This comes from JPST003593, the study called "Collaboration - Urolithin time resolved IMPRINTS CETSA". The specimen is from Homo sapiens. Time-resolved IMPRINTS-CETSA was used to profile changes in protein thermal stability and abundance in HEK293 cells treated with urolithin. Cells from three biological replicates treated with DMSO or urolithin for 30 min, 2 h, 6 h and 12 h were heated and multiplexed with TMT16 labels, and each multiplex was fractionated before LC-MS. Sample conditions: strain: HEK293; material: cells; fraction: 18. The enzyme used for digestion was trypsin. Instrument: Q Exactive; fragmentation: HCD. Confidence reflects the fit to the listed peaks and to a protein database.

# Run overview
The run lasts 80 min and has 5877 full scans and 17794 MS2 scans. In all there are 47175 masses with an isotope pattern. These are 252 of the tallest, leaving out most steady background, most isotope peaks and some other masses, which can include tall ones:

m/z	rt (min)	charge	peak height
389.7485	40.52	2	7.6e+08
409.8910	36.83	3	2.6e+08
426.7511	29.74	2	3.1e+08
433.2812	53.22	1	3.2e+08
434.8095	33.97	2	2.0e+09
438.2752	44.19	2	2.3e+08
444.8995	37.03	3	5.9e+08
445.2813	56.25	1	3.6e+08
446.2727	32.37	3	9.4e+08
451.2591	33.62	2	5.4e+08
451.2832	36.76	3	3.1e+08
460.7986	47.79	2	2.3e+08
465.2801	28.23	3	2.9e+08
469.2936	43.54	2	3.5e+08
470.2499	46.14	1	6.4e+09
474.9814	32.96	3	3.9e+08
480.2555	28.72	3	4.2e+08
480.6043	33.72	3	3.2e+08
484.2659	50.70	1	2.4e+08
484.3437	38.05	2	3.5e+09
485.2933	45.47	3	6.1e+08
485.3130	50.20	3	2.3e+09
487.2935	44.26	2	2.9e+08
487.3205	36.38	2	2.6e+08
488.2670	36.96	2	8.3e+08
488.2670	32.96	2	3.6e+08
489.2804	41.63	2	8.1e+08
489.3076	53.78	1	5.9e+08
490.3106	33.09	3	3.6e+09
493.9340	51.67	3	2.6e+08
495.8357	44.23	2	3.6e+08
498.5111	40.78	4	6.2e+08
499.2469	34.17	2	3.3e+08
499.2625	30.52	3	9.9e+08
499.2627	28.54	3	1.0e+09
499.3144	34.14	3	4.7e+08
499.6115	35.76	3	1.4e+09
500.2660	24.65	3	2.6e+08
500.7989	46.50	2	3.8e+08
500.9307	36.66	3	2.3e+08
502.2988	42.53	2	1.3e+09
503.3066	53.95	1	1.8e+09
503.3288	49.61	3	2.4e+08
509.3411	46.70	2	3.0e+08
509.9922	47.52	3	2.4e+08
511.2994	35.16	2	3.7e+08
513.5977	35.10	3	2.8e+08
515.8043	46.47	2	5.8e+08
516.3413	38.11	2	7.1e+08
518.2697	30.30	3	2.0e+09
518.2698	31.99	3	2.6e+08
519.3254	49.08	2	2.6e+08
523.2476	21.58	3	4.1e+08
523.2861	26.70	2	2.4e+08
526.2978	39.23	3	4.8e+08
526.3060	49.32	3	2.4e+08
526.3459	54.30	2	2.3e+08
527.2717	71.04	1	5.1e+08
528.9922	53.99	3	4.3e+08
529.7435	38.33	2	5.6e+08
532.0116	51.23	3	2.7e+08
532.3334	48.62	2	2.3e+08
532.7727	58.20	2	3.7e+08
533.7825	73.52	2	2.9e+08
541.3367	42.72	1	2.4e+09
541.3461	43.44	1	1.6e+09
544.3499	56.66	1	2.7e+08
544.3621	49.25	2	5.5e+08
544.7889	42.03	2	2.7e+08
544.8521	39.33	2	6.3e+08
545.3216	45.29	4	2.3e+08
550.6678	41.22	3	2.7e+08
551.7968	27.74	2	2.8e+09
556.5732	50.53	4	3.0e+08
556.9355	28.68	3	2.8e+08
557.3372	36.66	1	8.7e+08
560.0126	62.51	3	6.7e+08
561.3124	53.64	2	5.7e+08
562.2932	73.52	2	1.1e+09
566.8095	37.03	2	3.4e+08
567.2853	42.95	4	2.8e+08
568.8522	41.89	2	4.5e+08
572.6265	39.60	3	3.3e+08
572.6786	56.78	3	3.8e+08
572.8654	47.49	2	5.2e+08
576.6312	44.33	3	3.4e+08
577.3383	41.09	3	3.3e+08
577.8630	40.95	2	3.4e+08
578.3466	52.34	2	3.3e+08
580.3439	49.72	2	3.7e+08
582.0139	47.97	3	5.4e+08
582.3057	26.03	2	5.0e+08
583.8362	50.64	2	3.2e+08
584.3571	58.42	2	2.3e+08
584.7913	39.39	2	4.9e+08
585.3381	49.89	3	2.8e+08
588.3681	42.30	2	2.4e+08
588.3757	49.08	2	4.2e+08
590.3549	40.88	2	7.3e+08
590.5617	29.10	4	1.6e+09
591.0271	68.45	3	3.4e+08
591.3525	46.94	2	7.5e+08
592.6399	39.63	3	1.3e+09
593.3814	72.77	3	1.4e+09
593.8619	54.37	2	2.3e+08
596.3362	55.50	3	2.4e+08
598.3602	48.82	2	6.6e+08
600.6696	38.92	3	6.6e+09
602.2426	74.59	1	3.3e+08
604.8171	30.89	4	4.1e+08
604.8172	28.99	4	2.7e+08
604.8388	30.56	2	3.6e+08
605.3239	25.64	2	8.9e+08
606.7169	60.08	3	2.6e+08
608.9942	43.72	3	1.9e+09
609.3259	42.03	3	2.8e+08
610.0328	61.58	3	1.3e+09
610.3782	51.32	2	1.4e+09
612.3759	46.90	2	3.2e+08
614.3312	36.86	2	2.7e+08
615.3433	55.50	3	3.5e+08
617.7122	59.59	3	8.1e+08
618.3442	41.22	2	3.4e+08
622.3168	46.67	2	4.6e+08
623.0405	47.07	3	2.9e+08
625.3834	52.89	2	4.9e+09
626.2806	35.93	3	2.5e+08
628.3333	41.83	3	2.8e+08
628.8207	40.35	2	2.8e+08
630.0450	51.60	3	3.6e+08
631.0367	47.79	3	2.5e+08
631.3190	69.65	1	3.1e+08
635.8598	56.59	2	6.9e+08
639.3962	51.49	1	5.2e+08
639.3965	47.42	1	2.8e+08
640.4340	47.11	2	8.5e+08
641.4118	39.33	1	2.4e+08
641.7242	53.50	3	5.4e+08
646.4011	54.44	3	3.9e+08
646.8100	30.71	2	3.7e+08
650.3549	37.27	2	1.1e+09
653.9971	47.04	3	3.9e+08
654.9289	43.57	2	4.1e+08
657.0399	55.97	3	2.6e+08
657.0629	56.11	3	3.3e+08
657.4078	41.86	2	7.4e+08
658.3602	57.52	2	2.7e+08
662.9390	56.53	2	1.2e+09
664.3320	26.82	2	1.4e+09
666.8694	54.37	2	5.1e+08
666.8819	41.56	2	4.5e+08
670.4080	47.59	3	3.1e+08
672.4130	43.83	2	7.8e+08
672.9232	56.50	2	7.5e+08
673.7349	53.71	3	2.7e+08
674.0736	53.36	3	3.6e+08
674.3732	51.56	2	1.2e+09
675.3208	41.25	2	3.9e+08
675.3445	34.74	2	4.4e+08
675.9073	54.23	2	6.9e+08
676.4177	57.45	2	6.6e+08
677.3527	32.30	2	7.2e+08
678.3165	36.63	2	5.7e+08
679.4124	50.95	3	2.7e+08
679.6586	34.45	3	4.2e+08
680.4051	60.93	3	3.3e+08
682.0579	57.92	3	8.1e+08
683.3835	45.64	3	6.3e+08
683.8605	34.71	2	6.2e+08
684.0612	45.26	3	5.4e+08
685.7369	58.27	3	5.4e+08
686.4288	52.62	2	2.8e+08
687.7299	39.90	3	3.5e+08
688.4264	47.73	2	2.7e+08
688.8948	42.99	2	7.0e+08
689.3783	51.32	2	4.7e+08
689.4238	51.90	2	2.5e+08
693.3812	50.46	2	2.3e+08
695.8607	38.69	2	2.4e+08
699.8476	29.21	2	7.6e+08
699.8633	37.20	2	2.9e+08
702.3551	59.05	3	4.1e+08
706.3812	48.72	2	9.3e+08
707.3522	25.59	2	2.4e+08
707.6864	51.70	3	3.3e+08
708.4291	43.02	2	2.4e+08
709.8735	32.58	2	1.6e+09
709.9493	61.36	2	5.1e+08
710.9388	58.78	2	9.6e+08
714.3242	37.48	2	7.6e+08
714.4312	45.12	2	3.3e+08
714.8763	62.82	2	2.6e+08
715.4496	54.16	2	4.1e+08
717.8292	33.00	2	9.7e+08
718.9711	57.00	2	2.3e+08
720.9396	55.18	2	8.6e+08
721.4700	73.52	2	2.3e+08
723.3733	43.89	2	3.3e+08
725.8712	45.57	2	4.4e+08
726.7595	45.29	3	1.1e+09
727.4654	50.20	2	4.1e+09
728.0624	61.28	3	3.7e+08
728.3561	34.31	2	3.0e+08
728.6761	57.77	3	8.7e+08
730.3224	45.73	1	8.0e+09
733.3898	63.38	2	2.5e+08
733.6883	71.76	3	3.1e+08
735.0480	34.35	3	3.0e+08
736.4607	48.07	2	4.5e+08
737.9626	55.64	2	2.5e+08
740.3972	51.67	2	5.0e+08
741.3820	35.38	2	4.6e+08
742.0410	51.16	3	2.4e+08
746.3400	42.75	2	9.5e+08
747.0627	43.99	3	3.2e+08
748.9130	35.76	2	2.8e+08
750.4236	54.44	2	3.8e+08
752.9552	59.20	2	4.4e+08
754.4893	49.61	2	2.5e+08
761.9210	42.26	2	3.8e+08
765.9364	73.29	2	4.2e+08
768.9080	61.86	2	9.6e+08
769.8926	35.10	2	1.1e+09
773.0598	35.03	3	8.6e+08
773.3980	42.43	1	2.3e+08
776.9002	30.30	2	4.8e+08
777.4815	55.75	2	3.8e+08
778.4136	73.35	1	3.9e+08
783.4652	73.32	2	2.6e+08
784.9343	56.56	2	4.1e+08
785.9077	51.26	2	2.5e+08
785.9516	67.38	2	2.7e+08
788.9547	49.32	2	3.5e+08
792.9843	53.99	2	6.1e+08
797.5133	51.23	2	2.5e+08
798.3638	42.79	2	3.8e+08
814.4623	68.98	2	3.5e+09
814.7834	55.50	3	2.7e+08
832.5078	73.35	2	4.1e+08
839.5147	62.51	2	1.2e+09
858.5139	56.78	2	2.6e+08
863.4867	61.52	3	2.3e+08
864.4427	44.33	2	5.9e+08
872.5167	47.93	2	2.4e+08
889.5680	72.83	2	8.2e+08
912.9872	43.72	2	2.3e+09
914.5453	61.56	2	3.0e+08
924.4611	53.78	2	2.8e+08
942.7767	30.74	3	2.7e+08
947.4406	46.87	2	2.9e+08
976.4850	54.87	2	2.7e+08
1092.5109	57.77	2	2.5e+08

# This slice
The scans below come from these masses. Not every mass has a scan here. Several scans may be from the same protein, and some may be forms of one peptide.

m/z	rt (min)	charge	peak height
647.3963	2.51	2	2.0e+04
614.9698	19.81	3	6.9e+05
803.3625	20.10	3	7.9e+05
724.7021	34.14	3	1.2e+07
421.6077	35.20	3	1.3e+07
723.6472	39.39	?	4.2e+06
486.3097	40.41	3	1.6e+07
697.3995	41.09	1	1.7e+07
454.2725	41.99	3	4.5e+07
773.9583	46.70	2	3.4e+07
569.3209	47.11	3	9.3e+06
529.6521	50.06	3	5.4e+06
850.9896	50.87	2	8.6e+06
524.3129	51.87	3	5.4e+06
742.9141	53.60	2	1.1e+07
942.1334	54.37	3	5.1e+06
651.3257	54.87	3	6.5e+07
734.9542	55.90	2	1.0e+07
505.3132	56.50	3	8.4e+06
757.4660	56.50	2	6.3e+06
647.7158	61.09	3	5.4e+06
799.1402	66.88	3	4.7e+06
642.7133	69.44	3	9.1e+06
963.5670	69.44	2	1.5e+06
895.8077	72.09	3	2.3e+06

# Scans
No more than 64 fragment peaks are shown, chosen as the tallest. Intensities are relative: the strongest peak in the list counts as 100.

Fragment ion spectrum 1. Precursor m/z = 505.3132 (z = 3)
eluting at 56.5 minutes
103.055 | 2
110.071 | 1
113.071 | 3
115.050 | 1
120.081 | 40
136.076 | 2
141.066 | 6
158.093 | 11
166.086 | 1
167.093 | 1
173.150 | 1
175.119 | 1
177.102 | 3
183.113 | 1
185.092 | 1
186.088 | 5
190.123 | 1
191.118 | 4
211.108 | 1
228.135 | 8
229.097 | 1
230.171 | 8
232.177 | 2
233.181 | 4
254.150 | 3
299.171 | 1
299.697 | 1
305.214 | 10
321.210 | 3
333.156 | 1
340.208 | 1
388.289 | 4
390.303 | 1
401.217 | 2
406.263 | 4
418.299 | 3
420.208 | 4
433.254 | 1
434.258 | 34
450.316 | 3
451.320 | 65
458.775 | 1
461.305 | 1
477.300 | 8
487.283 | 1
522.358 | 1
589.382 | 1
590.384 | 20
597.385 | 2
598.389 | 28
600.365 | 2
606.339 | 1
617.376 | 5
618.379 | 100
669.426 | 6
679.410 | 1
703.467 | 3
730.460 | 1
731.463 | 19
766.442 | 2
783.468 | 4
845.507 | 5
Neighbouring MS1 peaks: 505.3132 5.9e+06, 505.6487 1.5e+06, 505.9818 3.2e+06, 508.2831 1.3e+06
Candidates, best first:
- (tmtpro)-EALINAFK(tmtpro) (99%)
Ion assignments: 451.32 is y_1 | 598.39 is y_2 | 299.70 is y_2++ | 669.43 is y_3 | 783.47 is y_4 | 434.26 is b_1 | 618.38 is b_3 | 731.46 is b_4 | 845.51 is b_5 | 766.44 is y_4-NH3 | 487.28 is b_2-H2O | 600.37 is b_3-H2O | 406.26 is a_1 | 477.30 is a_2 | 590.38 is a_3 | 703.47 is a_4 | 158.09 is NA-CO internal | 186.09 is NA internal | 228.14 is IN internal | 299.17 is INA internal | 333.16 is NAF internal | 120.08 is imm F | 305.21 is cleaved tag

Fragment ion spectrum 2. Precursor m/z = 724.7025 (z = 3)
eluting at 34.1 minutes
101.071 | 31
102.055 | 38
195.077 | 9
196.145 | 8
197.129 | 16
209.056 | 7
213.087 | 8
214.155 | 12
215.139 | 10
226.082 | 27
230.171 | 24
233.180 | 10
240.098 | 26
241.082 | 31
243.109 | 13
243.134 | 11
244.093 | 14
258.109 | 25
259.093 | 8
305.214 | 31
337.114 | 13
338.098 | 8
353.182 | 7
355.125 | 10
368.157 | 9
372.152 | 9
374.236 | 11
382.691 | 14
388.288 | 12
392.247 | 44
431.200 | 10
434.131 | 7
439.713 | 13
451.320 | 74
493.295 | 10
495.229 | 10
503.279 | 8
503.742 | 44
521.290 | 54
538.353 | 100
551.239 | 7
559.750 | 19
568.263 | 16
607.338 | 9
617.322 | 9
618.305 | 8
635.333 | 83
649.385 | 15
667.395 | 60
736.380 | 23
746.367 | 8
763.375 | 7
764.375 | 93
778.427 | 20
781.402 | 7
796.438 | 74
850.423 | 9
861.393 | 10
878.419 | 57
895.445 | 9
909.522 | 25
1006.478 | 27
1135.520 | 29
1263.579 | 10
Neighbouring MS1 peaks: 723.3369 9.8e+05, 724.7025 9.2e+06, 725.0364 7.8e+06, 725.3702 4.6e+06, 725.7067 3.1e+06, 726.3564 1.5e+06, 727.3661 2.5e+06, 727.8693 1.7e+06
Candidates, best first:
- (tmtpro)-SENENQEQIEESK(tmtpro) (99%)
Ion assignments: 451.32 is y_1 | 538.35 is y_2 | 667.40 is y_3 | 796.44 is y_4 | 909.52 is y_5 | 392.25 is b_1 | 521.29 is b_2 | 635.33 is b_3 | 764.38 is b_4 | 878.42 is b_5 | 1006.48 is b_6 | 1135.52 is b_7 | 1263.58 is b_8 | 649.39 is y_3-H2O | 778.43 is y_4-H2O | 503.28 is b_2-H2O | 617.32 is b_3-H2O | 618.31 is b_3-NH3 | 746.37 is b_4-H2O | 861.39 is b_5-NH3 | 493.30 is a_2 | 607.34 is a_3 | 736.38 is a_4 | 850.42 is a_5 | 215.14 is IE-CO internal | 226.08 is EN-H2O internal | 240.10 is QE-H2O internal | 241.08 is EE-H2O internal | 243.11 is NQ internal | 243.13 is IE internal | 244.09 is EN internal | 258.11 is QE internal | 259.09 is EE internal | 372.15 is ENQ internal | 101.07 is imm Q | 102.06 is imm E | 305.21 is cleaved tag

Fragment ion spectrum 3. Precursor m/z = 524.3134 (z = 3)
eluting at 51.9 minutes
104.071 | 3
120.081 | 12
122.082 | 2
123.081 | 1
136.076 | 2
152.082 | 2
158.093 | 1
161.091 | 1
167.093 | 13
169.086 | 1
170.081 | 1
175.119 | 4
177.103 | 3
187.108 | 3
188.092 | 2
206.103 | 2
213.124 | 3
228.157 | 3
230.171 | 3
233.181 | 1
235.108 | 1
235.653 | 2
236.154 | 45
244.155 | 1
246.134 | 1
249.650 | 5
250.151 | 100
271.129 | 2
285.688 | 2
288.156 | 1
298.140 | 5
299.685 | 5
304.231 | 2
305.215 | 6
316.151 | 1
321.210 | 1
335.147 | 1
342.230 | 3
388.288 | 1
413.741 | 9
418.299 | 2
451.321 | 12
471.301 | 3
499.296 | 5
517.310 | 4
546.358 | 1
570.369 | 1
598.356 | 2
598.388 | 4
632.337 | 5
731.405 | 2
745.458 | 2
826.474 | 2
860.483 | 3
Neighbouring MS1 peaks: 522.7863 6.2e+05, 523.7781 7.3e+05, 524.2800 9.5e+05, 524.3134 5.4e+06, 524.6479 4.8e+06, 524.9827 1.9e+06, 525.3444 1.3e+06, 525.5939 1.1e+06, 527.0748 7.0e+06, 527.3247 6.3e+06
Candidates, best first:
- (tmtpro)-H(cam)VIDFFK(tmtpro) (90%)
Ion assignments: 451.32 is y_1 | 598.39 is y_2 | 745.46 is y_3 | 860.48 is y_4 | 499.30 is b_1 | 250.15 is b_1++ | 299.69 is b_2++ | 826.47 is b_4 | 413.74 is b_4++ | 471.30 is a_1 | 570.37 is a_2 | 120.08 is imm F | 305.22 is cleaved tag

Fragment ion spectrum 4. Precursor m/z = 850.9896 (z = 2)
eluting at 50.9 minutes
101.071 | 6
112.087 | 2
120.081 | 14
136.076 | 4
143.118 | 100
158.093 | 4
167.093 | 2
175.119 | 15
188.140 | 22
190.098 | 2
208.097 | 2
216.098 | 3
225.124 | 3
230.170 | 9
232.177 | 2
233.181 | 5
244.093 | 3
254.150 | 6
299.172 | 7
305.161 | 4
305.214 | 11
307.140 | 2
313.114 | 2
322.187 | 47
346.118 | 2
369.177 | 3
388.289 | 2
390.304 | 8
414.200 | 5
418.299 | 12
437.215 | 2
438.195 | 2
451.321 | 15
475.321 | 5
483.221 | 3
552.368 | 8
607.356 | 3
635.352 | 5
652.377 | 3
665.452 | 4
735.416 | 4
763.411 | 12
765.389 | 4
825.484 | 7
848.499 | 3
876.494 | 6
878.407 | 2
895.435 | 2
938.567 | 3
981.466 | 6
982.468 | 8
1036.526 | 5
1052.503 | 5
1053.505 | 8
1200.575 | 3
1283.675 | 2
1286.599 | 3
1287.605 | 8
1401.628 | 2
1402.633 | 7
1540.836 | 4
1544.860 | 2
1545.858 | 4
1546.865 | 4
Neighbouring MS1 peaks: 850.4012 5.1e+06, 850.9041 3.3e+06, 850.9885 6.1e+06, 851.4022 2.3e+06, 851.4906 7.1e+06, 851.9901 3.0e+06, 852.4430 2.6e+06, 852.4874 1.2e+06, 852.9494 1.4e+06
Candidates, best first:
- (tmtpro)-LGC(cam)QIC(cam)LTK(tmtpro) (99%)
Ion assignments: 451.32 is y_1 | 552.37 is y_2 | 665.45 is y_3 | 825.48 is y_4 | 938.57 is y_5 | 1283.68 is y_8 | 418.30 is b_1 | 475.32 is b_2 | 635.35 is b_3 | 763.41 is b_4 | 876.49 is b_5 | 1036.53 is b_6 | 390.30 is a_1 | 607.36 is a_3 | 735.42 is a_4 | 848.50 is a_5 | 101.07 is imm Q | 305.21 is cleaved tag

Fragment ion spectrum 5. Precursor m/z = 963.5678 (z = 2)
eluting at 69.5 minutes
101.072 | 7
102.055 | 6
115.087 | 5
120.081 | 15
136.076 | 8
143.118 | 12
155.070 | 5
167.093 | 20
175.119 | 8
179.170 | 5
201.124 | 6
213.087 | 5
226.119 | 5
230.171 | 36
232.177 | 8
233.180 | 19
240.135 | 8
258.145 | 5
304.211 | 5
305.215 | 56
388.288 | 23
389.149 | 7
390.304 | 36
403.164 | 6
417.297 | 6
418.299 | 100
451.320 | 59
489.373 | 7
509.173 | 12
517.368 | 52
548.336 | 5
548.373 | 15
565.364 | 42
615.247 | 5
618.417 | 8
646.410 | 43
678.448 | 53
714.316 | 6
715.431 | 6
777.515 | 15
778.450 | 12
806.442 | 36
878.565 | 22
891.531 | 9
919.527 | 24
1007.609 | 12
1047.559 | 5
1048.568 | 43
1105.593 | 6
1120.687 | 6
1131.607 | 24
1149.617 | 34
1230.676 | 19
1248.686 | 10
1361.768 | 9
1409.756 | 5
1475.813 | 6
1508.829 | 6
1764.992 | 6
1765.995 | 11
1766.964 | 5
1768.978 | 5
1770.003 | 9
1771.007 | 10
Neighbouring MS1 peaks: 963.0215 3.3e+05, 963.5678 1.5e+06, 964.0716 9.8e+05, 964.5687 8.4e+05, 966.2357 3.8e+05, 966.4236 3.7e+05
Candidates, best first:
- (tmtpro)-LVEC(cam)LETVLNK(tmtpro) (99%)
Ion assignments: 451.32 is y_1 | 565.36 is y_2 | 678.45 is y_3 | 777.52 is y_4 | 878.57 is y_5 | 1007.61 is y_6 | 1120.69 is y_7 | 1409.76 is y_9 | 1508.83 is y_10 | 418.30 is b_1 | 517.37 is b_2 | 646.41 is b_3 | 806.44 is b_4 | 919.53 is b_5 | 1048.57 is b_6 | 1149.62 is b_7 | 1248.69 is b_8 | 1361.77 is b_9 | 1475.81 is b_10 | 548.34 is y_2-NH3 | 1131.61 is b_7-H2O | 1230.68 is b_8-H2O | 390.30 is a_1 | 489.37 is a_2 | 618.42 is a_3 | 778.45 is a_4 | 891.53 is a_5 | 201.12 is TV internal | 389.15 is VEC(cam) internal | 403.16 is EC(cam)L internal | 102.06 is imm E | 305.22 is cleaved tag

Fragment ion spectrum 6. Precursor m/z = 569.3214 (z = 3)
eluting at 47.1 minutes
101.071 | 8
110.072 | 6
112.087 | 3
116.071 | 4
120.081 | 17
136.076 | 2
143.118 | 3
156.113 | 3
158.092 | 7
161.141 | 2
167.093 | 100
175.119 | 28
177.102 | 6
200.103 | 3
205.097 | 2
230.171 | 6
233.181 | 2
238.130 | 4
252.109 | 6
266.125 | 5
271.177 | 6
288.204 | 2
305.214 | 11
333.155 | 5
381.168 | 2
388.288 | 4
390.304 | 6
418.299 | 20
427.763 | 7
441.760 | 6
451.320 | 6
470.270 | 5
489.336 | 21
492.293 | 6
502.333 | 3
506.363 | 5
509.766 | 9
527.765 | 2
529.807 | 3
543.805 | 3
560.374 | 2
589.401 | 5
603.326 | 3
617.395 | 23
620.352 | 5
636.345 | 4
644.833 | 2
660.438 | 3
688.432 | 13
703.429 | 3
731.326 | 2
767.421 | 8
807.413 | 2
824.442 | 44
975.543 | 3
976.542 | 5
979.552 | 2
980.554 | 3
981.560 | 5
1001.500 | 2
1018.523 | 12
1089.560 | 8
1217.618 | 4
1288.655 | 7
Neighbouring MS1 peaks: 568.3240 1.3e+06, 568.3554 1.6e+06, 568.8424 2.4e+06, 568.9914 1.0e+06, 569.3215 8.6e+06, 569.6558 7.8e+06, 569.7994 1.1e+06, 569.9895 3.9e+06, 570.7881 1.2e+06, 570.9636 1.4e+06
Candidates, best first:
- (tmtpro)-LAQAH(cam)GFQGFLR (90%)
Ion assignments: 175.12 is y_1 | 288.20 is y_2 | 492.29 is y_4 | 620.35 is y_5 | 767.42 is y_6 | 824.44 is y_7 | 1018.52 is y_8 | 509.77 is y_8++ | 1089.56 is y_9 | 1217.62 is y_10 | 1288.66 is y_11 | 644.83 is y_11++ | 418.30 is b_1 | 489.34 is b_2 | 617.40 is b_3 | 688.43 is b_4 | 441.76 is b_5++ | 470.27 is b_6++ | 543.81 is b_7++ | 636.35 is b_9++ | 158.09 is y_1-NH3 | 271.18 is y_2-NH3 | 603.33 is y_5-NH3 | 807.41 is y_7-NH3 | 1001.50 is y_8-NH3 | 390.30 is a_1 | 589.40 is a_3 | 660.44 is a_4 | 177.10 is GF-CO internal | 200.10 is AQ internal | 205.10 is GF internal | 238.13 is AH(cam)-CO internal | 252.11 is H(cam)G internal | 266.13 is AH(cam) internal | 333.16 is GFQ internal | 101.07 is imm Q | 110.07 is imm H | 112.09 is imm R-NH3 | 120.08 is imm F | 305.21 is cleaved tag

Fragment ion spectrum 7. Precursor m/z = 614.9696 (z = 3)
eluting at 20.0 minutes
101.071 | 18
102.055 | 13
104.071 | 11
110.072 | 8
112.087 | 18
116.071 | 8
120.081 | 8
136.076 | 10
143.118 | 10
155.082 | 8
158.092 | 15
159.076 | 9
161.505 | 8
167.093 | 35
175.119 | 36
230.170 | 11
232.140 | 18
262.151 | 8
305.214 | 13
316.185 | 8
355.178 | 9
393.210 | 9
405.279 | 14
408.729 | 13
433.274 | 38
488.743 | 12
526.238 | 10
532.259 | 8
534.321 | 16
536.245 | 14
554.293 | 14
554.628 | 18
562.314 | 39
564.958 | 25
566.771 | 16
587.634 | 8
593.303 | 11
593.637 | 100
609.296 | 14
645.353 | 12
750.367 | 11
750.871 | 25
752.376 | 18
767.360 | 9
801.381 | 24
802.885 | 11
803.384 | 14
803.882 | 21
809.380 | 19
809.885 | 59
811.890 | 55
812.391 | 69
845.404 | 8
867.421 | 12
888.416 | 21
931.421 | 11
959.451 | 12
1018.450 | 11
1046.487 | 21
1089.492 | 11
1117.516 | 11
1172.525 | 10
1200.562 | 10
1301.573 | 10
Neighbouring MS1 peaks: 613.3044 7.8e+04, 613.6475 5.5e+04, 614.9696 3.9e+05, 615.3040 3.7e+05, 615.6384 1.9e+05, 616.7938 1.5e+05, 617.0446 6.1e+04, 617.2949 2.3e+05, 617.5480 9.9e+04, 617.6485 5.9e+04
Candidates, best first: no peptide assigned

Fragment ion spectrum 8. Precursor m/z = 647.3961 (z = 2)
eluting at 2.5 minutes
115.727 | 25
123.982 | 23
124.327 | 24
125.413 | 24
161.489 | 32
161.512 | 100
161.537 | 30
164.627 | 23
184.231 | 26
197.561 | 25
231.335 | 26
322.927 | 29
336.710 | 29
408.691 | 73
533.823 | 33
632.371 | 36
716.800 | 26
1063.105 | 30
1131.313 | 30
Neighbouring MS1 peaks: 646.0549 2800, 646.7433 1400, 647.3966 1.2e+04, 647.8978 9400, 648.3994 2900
Candidates, best first: not identified

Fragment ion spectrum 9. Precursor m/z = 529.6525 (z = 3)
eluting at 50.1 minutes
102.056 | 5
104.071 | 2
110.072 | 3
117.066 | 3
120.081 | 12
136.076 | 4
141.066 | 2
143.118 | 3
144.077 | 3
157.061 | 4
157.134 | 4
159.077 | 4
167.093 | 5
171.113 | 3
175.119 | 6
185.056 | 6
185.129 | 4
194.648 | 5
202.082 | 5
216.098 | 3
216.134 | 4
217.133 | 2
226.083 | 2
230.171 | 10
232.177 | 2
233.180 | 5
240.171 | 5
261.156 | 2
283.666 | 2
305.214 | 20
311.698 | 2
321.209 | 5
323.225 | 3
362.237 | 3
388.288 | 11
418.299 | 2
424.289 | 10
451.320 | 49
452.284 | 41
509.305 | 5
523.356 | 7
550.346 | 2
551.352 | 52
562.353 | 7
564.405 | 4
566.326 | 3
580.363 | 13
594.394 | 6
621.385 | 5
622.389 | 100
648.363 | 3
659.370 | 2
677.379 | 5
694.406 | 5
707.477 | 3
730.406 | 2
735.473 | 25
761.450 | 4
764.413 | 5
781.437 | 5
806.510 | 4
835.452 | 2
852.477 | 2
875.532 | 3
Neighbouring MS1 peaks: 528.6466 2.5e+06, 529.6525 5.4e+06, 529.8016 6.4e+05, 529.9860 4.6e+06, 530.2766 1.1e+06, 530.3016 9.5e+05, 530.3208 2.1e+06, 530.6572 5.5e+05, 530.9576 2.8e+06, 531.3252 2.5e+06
Candidates, best first:
- (tmtpro)-FVALASNEK(tmtpro) (99%)
Ion assignments: 451.32 is y_1 | 580.36 is y_2 | 694.41 is y_3 | 781.44 is y_4 | 852.48 is y_5 | 452.28 is b_1 | 551.35 is b_2 | 622.39 is b_3 | 735.47 is b_4 | 806.51 is b_5 | 562.35 is y_2-H2O | 677.38 is y_3-NH3 | 764.41 is y_4-NH3 | 835.45 is y_5-NH3 | 875.53 is b_6-H2O | 424.29 is a_1 | 523.36 is a_2 | 594.39 is a_3 | 707.48 is a_4 | 141.07 is AS-H2O internal | 143.12 is VA-CO internal | 157.13 is AL-CO internal | 159.08 is AS internal | 171.11 is VA internal | 185.13 is AL internal | 202.08 is SN internal | 102.06 is imm E | 120.08 is imm F | 305.21 is cleaved tag

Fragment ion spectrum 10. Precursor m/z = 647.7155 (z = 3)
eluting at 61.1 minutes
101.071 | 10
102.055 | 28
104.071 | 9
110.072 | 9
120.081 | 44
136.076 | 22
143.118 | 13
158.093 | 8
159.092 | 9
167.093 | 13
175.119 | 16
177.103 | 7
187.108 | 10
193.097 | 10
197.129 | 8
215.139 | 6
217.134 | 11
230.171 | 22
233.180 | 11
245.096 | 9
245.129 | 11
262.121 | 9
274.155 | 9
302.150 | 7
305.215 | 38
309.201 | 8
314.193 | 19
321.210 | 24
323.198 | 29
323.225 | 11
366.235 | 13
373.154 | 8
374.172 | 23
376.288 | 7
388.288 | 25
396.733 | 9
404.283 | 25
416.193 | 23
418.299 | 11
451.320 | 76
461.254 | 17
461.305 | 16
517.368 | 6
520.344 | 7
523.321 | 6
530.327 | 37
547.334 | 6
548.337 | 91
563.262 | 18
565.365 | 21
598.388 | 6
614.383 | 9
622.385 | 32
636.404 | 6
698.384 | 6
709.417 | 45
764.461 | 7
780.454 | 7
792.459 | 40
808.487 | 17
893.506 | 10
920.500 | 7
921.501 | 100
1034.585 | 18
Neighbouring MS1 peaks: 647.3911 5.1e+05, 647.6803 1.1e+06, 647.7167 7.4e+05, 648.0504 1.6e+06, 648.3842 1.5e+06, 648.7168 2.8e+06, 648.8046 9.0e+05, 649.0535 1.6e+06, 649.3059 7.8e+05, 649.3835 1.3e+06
Candidates, best first:
- (tmtpro)-VGSPFELVVSGNK(tmtpro) (99%)
Ion assignments: 451.32 is y_1 | 565.37 is y_2 | 622.39 is y_3 | 709.42 is y_4 | 808.49 is y_5 | 404.28 is b_1 | 461.31 is b_2 | 548.34 is b_3 | 792.46 is b_5 | 921.50 is b_6 | 1034.59 is b_7 | 530.33 is b_3-H2O | 376.29 is a_1 | 520.34 is a_3 | 764.46 is a_5 | 893.51 is a_6 | 187.11 is VS internal | 217.13 is PF-CO internal | 245.13 is PF internal | 374.17 is PFE internal | 102.06 is imm E | 120.08 is imm F | 305.22 is cleaved tag

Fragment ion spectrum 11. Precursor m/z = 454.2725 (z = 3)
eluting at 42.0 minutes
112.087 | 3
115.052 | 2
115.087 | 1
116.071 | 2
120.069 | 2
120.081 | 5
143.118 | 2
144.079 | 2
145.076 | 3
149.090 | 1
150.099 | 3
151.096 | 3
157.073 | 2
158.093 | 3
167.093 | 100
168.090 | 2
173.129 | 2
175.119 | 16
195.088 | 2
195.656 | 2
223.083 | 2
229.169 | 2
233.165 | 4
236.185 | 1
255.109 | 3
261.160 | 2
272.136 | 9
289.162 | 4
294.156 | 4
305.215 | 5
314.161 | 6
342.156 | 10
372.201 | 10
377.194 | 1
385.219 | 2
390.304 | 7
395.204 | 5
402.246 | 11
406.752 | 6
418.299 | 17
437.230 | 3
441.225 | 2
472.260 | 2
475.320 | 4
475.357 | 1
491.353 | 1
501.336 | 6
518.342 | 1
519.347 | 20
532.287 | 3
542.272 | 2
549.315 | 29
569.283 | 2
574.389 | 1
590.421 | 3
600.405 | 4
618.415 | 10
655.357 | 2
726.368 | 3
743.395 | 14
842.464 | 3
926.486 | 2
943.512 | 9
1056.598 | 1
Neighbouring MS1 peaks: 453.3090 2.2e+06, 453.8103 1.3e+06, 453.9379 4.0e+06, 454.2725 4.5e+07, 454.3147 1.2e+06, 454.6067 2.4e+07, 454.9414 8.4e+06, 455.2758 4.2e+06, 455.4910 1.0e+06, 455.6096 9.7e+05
Candidates, best first:
- (tmtpro)-ITVH(cam)FINR (90%)
Ion assignments: 175.12 is y_1 | 289.16 is y_2 | 402.25 is y_3 | 549.32 is y_4 | 743.40 is y_5 | 372.20 is y_5++ | 842.46 is y_6 | 943.51 is y_7 | 472.26 is y_7++ | 418.30 is b_1 | 519.35 is b_2 | 618.42 is b_3 | 406.75 is b_4++ | 158.09 is y_1-NH3 | 272.14 is y_2-NH3 | 385.22 is y_3-NH3 | 532.29 is y_4-NH3 | 726.37 is y_5-NH3 | 926.49 is y_7-NH3 | 501.34 is b_2-H2O | 600.41 is b_3-H2O | 390.30 is a_1 | 491.35 is a_2 | 590.42 is a_3 | 233.17 is FI-CO internal | 261.16 is FI internal | 294.16 is VH(cam) internal | 314.16 is H(cam)F-CO internal | 342.16 is H(cam)F internal | 377.19 is TVH(cam)-H2O internal | 395.20 is TVH(cam) internal | 441.23 is VH(cam)F internal | 542.27 is TVH(cam)F internal | 569.28 is H(cam)FIN internal | 112.09 is imm R-NH3 | 120.08 is imm F | 305.22 is cleaved tag

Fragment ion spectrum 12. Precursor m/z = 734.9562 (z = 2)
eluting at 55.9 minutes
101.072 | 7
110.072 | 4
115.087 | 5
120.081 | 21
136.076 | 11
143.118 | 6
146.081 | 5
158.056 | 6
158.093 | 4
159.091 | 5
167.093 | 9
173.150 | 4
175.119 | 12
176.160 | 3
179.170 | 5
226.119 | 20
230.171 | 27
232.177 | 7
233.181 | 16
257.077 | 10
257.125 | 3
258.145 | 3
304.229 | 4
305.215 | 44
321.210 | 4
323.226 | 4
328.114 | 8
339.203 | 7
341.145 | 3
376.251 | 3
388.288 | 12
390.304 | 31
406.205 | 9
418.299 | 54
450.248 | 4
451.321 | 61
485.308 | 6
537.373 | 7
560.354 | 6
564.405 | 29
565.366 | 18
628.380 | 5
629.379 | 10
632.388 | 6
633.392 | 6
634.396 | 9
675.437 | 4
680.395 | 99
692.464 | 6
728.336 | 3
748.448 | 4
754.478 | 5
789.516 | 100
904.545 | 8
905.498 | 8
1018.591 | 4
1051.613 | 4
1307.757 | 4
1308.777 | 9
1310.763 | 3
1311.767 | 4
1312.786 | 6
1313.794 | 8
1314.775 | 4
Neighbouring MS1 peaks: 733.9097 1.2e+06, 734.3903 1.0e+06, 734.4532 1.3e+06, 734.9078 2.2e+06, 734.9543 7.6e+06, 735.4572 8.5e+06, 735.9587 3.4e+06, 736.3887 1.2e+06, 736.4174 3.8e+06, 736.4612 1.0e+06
Candidates, best first:
- (tmtpro)-LFDPQLK(tmtpro) (99%)
Ion assignments: 451.32 is y_1 | 564.41 is y_2 | 692.46 is y_3 | 789.52 is y_4 | 904.55 is y_5 | 1051.61 is y_6 | 418.30 is b_1 | 565.37 is b_2 | 680.40 is b_3 | 905.50 is b_5 | 1018.59 is b_6 | 675.44 is y_3-NH3 | 390.30 is a_1 | 537.37 is a_2 | 226.12 is PQ internal | 339.20 is PQL internal | 341.15 is DPQ internal | 101.07 is imm Q | 120.08 is imm F | 305.22 is cleaved tag

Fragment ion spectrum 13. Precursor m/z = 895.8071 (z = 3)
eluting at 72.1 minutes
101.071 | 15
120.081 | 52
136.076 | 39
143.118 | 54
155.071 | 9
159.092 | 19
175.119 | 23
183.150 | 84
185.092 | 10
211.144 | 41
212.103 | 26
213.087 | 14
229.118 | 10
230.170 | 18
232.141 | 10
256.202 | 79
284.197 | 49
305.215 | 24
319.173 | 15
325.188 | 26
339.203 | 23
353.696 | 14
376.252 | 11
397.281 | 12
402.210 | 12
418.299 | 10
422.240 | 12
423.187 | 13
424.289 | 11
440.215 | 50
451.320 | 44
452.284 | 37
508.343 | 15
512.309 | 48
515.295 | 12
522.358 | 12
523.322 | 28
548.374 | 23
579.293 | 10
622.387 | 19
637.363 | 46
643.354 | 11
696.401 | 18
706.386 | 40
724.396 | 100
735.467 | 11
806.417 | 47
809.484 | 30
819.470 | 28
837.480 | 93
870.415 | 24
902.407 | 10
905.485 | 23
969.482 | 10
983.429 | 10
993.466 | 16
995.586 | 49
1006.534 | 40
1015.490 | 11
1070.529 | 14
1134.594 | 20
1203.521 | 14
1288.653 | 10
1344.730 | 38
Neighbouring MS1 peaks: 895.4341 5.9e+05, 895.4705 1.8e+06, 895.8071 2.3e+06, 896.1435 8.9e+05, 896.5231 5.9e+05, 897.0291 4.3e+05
Candidates, best first:
- (tmtpro)-FANSLPINDPLQTVYQLM(ox)SGR selected as M+1 (98%)
Ion assignments: 175.12 is y_1 | 232.14 is y_2 | 319.17 is y_3 | 579.29 is y_5 | 870.42 is y_7 | 969.48 is y_8 | 1070.53 is y_9 | 452.28 is b_1 | 523.32 is b_2 | 637.36 is b_3 | 724.40 is b_4 | 837.48 is b_5 | 402.21 is y_4-CH4SO | 515.30 is y_5-CH4SO | 643.35 is y_6-CH4SO | 806.42 is y_7-CH4SO | 905.49 is y_8-CH4SO | 1006.53 is y_9-CH4SO | 1134.59 is y_10-CH4SO | 1344.73 is y_12-CH4SO | 706.39 is b_4-H2O | 819.47 is b_5-H2O | 424.29 is a_1 | 696.40 is a_4 | 809.48 is a_5 | 325.19 is PIN internal | 339.20 is PLQ internal | 440.22 is PIND internal | 101.07 is imm Q | 120.08 is imm F | 136.08 is imm Y | 305.22 is cleaved tag

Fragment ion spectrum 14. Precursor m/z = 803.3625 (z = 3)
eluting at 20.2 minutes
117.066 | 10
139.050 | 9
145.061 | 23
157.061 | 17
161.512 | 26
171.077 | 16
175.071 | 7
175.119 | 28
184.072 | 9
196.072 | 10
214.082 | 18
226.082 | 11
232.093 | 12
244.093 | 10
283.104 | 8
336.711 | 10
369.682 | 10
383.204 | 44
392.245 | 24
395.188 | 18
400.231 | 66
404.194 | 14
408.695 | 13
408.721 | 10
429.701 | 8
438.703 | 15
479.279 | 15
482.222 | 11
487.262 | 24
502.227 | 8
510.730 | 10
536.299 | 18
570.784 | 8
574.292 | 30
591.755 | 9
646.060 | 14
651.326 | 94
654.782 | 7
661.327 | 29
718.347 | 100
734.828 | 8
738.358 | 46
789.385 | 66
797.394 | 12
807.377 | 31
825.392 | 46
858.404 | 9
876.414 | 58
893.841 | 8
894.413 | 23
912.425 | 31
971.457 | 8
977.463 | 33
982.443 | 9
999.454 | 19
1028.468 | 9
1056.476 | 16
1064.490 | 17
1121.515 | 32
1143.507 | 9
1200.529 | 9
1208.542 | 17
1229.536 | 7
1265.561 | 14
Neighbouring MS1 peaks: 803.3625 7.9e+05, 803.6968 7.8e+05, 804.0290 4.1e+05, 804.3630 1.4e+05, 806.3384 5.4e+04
Candidates, best first:
- (tmtpro)-SSGN(deam)SSSSGSGSGSTSAGSSSPGAR (99%)
Ion assignments: 175.12 is y_1 | 400.23 is y_4 | 487.26 is y_5 | 574.29 is y_6 | 661.33 is y_7 | 718.35 is y_8 | 789.39 is y_9 | 876.41 is y_10 | 977.46 is y_11 | 1064.49 is y_12 | 1121.52 is y_13 | 1208.54 is y_14 | 1265.56 is y_15 | 392.25 is b_1 | 479.28 is b_2 | 536.30 is b_3 | 651.33 is b_4 | 738.36 is b_5 | 825.39 is b_6 | 912.43 is b_7 | 999.45 is b_8 | 1056.48 is b_9 | 1143.51 is b_10 | 1200.53 is b_11 | 383.20 is y_4-NH3 | 858.40 is y_10-H2O | 429.70 is y_10-H2O++ | 807.38 is b_6-H2O | 894.41 is b_7-H2O | 797.39 is a_6 | 971.46 is a_8 | 117.07 is SG-CO internal | 145.06 is SG internal | 157.06 is SS-H2O internal | 175.07 is SS internal | 214.08 is SSG-H2O internal | 232.09 is SSG internal

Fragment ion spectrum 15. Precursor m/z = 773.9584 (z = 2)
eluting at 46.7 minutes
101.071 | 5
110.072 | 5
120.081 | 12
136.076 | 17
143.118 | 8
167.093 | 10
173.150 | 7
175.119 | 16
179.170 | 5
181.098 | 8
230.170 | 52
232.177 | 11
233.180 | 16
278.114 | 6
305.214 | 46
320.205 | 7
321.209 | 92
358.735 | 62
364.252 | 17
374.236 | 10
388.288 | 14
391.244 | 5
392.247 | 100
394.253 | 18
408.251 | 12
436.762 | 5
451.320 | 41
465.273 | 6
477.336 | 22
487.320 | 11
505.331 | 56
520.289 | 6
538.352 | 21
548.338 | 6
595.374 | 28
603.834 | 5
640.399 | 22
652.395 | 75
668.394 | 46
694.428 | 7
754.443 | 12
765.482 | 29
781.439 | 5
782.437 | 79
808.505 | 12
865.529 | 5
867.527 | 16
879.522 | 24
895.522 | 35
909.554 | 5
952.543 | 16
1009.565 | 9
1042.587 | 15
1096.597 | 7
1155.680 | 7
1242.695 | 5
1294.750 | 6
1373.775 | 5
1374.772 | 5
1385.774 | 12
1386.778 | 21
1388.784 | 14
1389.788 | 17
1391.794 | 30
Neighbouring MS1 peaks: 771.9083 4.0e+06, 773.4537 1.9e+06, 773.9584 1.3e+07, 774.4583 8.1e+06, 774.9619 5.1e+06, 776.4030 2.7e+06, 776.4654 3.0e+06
Candidates, best first:
- (tmtpro)-SLYNLGGSK(tmtpro) (99%)
Ion assignments: 451.32 is y_1 | 538.35 is y_2 | 595.37 is y_3 | 652.40 is y_4 | 765.48 is y_5 | 879.52 is y_6 | 1042.59 is y_7 | 1155.68 is y_8 | 392.25 is b_1 | 505.33 is b_2 | 668.39 is b_3 | 782.44 is b_4 | 895.52 is b_5 | 952.54 is b_6 | 1009.57 is b_7 | 1096.60 is b_8 | 374.24 is y_5-H2O++ | 487.32 is b_2-H2O | 364.25 is a_1 | 477.34 is a_2 | 640.40 is a_3 | 754.44 is a_4 | 867.53 is a_5 | 278.11 is YN internal | 136.08 is imm Y | 305.21 is cleaved tag

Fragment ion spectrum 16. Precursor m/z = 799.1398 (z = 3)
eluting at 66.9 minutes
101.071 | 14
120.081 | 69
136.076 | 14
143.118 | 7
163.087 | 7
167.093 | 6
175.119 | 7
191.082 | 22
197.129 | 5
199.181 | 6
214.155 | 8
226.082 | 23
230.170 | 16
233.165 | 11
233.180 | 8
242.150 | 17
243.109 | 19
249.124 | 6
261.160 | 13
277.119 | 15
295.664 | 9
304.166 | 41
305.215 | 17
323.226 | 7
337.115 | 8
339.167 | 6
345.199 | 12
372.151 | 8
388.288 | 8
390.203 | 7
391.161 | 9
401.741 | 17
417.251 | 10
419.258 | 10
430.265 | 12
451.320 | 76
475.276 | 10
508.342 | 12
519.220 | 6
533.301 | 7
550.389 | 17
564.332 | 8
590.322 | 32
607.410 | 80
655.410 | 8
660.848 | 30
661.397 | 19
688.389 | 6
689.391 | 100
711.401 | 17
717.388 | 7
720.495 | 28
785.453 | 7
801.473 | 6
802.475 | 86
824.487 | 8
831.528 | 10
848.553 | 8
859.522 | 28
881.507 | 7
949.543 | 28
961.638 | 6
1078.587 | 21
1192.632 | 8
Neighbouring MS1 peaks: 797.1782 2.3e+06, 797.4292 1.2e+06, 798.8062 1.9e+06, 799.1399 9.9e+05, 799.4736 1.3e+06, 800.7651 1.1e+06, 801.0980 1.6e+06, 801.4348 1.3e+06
Candidates, best first:
- (tmtpro)-NNGVLFENQLLQIGVK(tmtpro) selected as M+1 (99%)
Ion assignments: 451.32 is y_1 | 550.39 is y_2 | 607.41 is y_3 | 720.50 is y_4 | 848.55 is y_5 | 961.64 is y_6 | 419.26 is b_1 | 533.30 is b_2 | 590.32 is b_3 | 689.39 is b_4 | 802.48 is b_5 | 949.54 is b_6 | 1078.59 is b_7 | 1192.63 is b_8 | 831.53 is y_5-NH3 | 785.45 is b_5-NH3 | 661.40 is a_4 | 214.16 is QL-CO internal | 233.17 is LF-CO internal | 242.15 is QL internal | 243.11 is NQ internal | 249.12 is FE-CO internal | 261.16 is LF internal | 277.12 is FE internal | 372.15 is ENQ internal | 390.20 is LFE internal | 391.16 is FEN internal | 417.25 is GVLF internal | 519.22 is FENQ internal | 101.07 is imm Q | 120.08 is imm F | 305.22 is cleaved tag

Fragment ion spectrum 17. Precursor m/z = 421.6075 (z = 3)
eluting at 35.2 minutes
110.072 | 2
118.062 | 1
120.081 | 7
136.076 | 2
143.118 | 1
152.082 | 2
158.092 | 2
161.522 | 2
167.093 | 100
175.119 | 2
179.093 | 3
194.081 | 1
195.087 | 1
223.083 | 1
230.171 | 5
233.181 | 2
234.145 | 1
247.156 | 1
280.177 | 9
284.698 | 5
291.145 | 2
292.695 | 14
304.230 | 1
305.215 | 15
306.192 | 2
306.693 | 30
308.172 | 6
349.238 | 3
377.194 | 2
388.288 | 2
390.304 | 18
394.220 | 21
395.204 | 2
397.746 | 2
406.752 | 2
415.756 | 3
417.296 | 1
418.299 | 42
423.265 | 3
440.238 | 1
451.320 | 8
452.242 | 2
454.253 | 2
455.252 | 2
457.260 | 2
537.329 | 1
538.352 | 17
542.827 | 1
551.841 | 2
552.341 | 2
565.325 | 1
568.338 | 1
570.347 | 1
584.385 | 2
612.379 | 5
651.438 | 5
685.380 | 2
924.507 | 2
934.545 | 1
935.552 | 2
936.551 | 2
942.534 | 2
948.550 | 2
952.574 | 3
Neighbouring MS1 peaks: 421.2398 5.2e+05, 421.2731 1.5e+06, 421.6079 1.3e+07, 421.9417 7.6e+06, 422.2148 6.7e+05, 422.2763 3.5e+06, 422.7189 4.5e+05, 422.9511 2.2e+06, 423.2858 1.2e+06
Candidates, best first:
- (tmtpro)-LGHLLHIR (70%)
Ion assignments: 175.12 is y_1 | 538.35 is y_4 | 418.30 is b_1 | 612.38 is b_3 | 306.69 is b_3++ | 158.09 is y_1-NH3 | 390.30 is a_1 | 584.39 is a_3 | 308.17 is GHL internal | 110.07 is imm H | 305.22 is cleaved tag

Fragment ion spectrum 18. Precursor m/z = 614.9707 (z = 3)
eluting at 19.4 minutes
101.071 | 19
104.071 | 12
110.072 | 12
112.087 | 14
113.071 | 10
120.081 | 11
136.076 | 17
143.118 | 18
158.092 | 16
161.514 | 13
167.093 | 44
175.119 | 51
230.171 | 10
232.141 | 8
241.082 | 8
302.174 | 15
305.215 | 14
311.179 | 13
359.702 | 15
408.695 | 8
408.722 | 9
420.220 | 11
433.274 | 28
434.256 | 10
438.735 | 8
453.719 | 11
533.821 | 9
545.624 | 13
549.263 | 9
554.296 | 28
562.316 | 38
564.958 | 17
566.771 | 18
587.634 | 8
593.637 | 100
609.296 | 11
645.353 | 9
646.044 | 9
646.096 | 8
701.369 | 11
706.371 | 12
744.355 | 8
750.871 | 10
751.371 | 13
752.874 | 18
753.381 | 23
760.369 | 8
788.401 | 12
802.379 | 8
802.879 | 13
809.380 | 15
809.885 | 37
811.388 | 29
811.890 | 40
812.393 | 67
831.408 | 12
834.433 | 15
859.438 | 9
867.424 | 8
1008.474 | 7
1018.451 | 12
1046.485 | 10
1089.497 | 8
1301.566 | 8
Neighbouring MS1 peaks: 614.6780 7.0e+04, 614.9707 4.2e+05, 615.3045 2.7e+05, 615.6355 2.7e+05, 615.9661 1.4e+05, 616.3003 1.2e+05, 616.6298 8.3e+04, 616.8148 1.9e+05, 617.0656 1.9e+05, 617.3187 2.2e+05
Candidates, best first:
- (tmtpro)-QEM(ox)Q(deam)EVQSSRSGR (20%)
- (tmtpro)-Q(deam)EM(ox)QEVQSSRSGR (15%)
Ion assignments for the first candidate: 175.12 is y_1 | 232.14 is y_2 | 438.74 is y_8++ | 433.27 is b_1 | 562.32 is b_2 | 158.09 is y_1-NH3 | 760.37 is y_7-NH3 | 859.44 is y_8-NH3 | 645.35 is b_3-CH4SO | 593.64 is precursor-CH4SO+++ | 609.30 is precursor-NH3+++ | 101.07 is imm Q | 112.09 is imm R-NH3 | 305.22 is cleaved tag

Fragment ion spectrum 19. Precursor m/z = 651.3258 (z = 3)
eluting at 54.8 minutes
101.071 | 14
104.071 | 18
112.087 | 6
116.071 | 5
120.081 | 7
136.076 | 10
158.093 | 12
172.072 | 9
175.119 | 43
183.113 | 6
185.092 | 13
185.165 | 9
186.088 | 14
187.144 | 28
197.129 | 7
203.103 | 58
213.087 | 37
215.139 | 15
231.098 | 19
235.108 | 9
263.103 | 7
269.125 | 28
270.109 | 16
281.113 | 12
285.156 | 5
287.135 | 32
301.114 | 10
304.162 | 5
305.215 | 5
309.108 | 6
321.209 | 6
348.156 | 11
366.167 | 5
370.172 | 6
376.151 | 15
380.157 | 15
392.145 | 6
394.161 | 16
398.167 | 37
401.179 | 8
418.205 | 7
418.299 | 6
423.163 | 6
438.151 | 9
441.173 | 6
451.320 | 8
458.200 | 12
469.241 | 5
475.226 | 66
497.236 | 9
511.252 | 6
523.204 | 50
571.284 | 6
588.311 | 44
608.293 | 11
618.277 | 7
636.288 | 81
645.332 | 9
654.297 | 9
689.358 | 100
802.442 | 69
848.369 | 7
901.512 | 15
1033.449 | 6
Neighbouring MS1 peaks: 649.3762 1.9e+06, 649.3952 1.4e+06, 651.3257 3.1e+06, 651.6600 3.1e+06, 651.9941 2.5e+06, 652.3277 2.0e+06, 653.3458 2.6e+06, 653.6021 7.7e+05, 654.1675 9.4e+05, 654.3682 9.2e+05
Candidates, best first: unassigned

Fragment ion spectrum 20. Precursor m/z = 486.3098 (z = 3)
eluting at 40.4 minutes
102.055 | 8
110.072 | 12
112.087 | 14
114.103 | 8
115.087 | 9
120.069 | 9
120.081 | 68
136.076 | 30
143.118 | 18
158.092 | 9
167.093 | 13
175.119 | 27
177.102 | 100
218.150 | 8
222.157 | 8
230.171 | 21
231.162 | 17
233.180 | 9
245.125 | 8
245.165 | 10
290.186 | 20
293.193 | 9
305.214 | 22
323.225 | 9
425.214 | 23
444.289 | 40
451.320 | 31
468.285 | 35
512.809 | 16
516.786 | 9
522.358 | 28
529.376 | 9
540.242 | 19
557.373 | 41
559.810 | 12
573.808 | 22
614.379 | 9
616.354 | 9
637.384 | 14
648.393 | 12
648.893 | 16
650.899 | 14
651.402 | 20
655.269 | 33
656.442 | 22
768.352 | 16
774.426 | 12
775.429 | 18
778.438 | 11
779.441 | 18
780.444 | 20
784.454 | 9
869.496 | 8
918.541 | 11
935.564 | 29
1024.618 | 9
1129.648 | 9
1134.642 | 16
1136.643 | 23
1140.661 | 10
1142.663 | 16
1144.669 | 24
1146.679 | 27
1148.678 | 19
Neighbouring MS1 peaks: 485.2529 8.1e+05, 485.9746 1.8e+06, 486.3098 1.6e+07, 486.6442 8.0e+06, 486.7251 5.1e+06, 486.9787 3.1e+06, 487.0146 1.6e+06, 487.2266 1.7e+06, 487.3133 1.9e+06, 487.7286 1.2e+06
Candidates, best first:
- (tmtpro)-RIVFDAK(tmtpro) (98%)
Ion assignments: 451.32 is y_1 | 522.36 is y_2 | 637.38 is y_3 | 784.45 is y_4 | 231.16 is b_1++ | 935.56 is b_5 | 468.29 is b_5++ | 557.37 is b_2-NH3 | 656.44 is b_3-NH3 | 918.54 is b_5-NH3 | 112.09 is imm R-NH3 | 120.08 is imm F | 305.21 is cleaved tag

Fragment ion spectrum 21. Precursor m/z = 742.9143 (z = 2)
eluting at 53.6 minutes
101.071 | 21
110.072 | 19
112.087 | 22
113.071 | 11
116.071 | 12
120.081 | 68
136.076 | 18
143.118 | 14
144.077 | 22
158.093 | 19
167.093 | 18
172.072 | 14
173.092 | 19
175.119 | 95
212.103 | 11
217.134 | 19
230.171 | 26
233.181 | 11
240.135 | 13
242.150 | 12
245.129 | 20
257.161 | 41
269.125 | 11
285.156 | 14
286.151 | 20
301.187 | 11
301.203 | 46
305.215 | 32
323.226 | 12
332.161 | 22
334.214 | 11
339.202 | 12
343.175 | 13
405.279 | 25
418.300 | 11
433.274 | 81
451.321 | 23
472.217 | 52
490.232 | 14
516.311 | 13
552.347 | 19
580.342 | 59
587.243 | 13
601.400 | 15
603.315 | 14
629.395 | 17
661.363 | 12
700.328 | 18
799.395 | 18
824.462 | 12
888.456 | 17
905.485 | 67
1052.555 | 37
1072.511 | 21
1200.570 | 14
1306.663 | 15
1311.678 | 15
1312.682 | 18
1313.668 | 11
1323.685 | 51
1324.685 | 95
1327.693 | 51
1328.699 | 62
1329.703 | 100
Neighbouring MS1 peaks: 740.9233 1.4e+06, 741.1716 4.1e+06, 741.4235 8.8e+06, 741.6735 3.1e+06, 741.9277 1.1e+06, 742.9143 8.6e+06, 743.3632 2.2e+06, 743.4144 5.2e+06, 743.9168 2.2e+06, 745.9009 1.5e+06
Candidates, best first:
- (tmtpro)-QFPFSSALQR (90%)
Ion assignments: 175.12 is y_1 | 661.36 is y_6 | 905.49 is y_8 | 1052.56 is y_9 | 433.27 is b_1 | 580.34 is b_2 | 824.46 is b_4 | 158.09 is y_1-NH3 | 286.15 is y_2-NH3 | 888.46 is y_8-NH3 | 405.28 is a_1 | 552.35 is a_2 | 332.16 is PFS internal | 490.23 is PFSSA internal | 603.32 is PFSSAL internal | 101.07 is imm Q | 112.09 is imm R-NH3 | 120.08 is imm F | 305.22 is cleaved tag

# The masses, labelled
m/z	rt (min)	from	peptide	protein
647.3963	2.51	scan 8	unlabelled	-
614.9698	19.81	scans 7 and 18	(tmtpro)-QEM(ox)Q(deam)EVQSSRSGR (only a guess)	HNRNPA2B1, if the peptide is right
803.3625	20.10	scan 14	(tmtpro)-SSGN(deam)SSSSGSGSGSTSAGSSSPGAR	ASPH
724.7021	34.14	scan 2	(tmtpro)-SENENQEQIEESK(tmtpro)	TMX3
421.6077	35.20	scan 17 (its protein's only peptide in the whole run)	(tmtpro)-LGHLLHIR (uncertain)	GPLD1, if the peptide is right (rests on one peptide)
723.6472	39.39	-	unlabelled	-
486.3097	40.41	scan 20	(tmtpro)-RIVFDAK(tmtpro)	TMX3
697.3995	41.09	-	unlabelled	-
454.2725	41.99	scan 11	(tmtpro)-ITVH(cam)FINR	FDX1
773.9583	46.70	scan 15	(tmtpro)-SLYNLGGSK(tmtpro)	KRT5 (or a close relative), a contaminant
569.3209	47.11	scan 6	(tmtpro)-LAQAH(cam)GFQGFLR	SPTBN2
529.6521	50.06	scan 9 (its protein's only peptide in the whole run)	(tmtpro)-FVALASNEK(tmtpro)	DFFA (rests on one peptide)
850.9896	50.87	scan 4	(tmtpro)-LGC(cam)QIC(cam)LTK(tmtpro)	FDX1
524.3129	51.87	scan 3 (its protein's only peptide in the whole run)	(tmtpro)-H(cam)VIDFFK(tmtpro)	RBM12 (rests on one peptide)
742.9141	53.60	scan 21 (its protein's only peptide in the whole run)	(tmtpro)-QFPFSSALQR	ATP13A3 (or a close relative) (rests on one peptide)
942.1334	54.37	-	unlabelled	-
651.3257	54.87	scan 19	unlabelled	-
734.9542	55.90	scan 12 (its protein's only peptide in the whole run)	(tmtpro)-LFDPQLK(tmtpro)	SEC16A (rests on one peptide)
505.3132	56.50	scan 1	(tmtpro)-EALINAFK(tmtpro)	PDP1
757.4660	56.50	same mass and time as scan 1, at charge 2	(tmtpro)-EALINAFK(tmtpro)	PDP1
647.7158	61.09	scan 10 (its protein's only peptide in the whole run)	(tmtpro)-VGSPFELVVSGNK(tmtpro)	CD109 (rests on one peptide)
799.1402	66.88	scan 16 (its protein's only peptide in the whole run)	(tmtpro)-NNGVLFENQLLQIGVK(tmtpro) selected as M+1	AP2A1 (rests on one peptide)
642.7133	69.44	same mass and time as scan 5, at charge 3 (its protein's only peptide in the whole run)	(tmtpro)-LVEC(cam)LETVLNK(tmtpro)	AP2A1 (rests on one peptide)
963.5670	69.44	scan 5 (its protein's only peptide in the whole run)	(tmtpro)-LVEC(cam)LETVLNK(tmtpro)	AP2A1 (rests on one peptide)
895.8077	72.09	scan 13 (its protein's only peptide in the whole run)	(tmtpro)-FANSLPINDPLQTVYQLM(ox)SGR selected as M+1	SEC16A (rests on one peptide)

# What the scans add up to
- Scans 2 and 20: 2 peptides of Protein disulfide-isomerase TMX3 (TMX3, Q96JJ7). These scans cover residues 358-364 and 415-427 of its 454 residues.
- Scans 4 and 11: 2 peptides of Adrenodoxin, mitochondrial (FDX1, P10109). These scans cover residues 67-74 and 150-158 of its 184 residues.
- Scans 5 and 16: 2 peptides of AP-2 complex subunit alpha-1 (AP2A1, O95782). These scans cover residues 280-290 and 751-766 of its 977 residues.
- Scans 12 and 13: 2 peptides of Protein transport protein Sec16A (SEC16A, O15027). These scans cover residues 1665-1685 and 1857-1863 of its 2357 residues.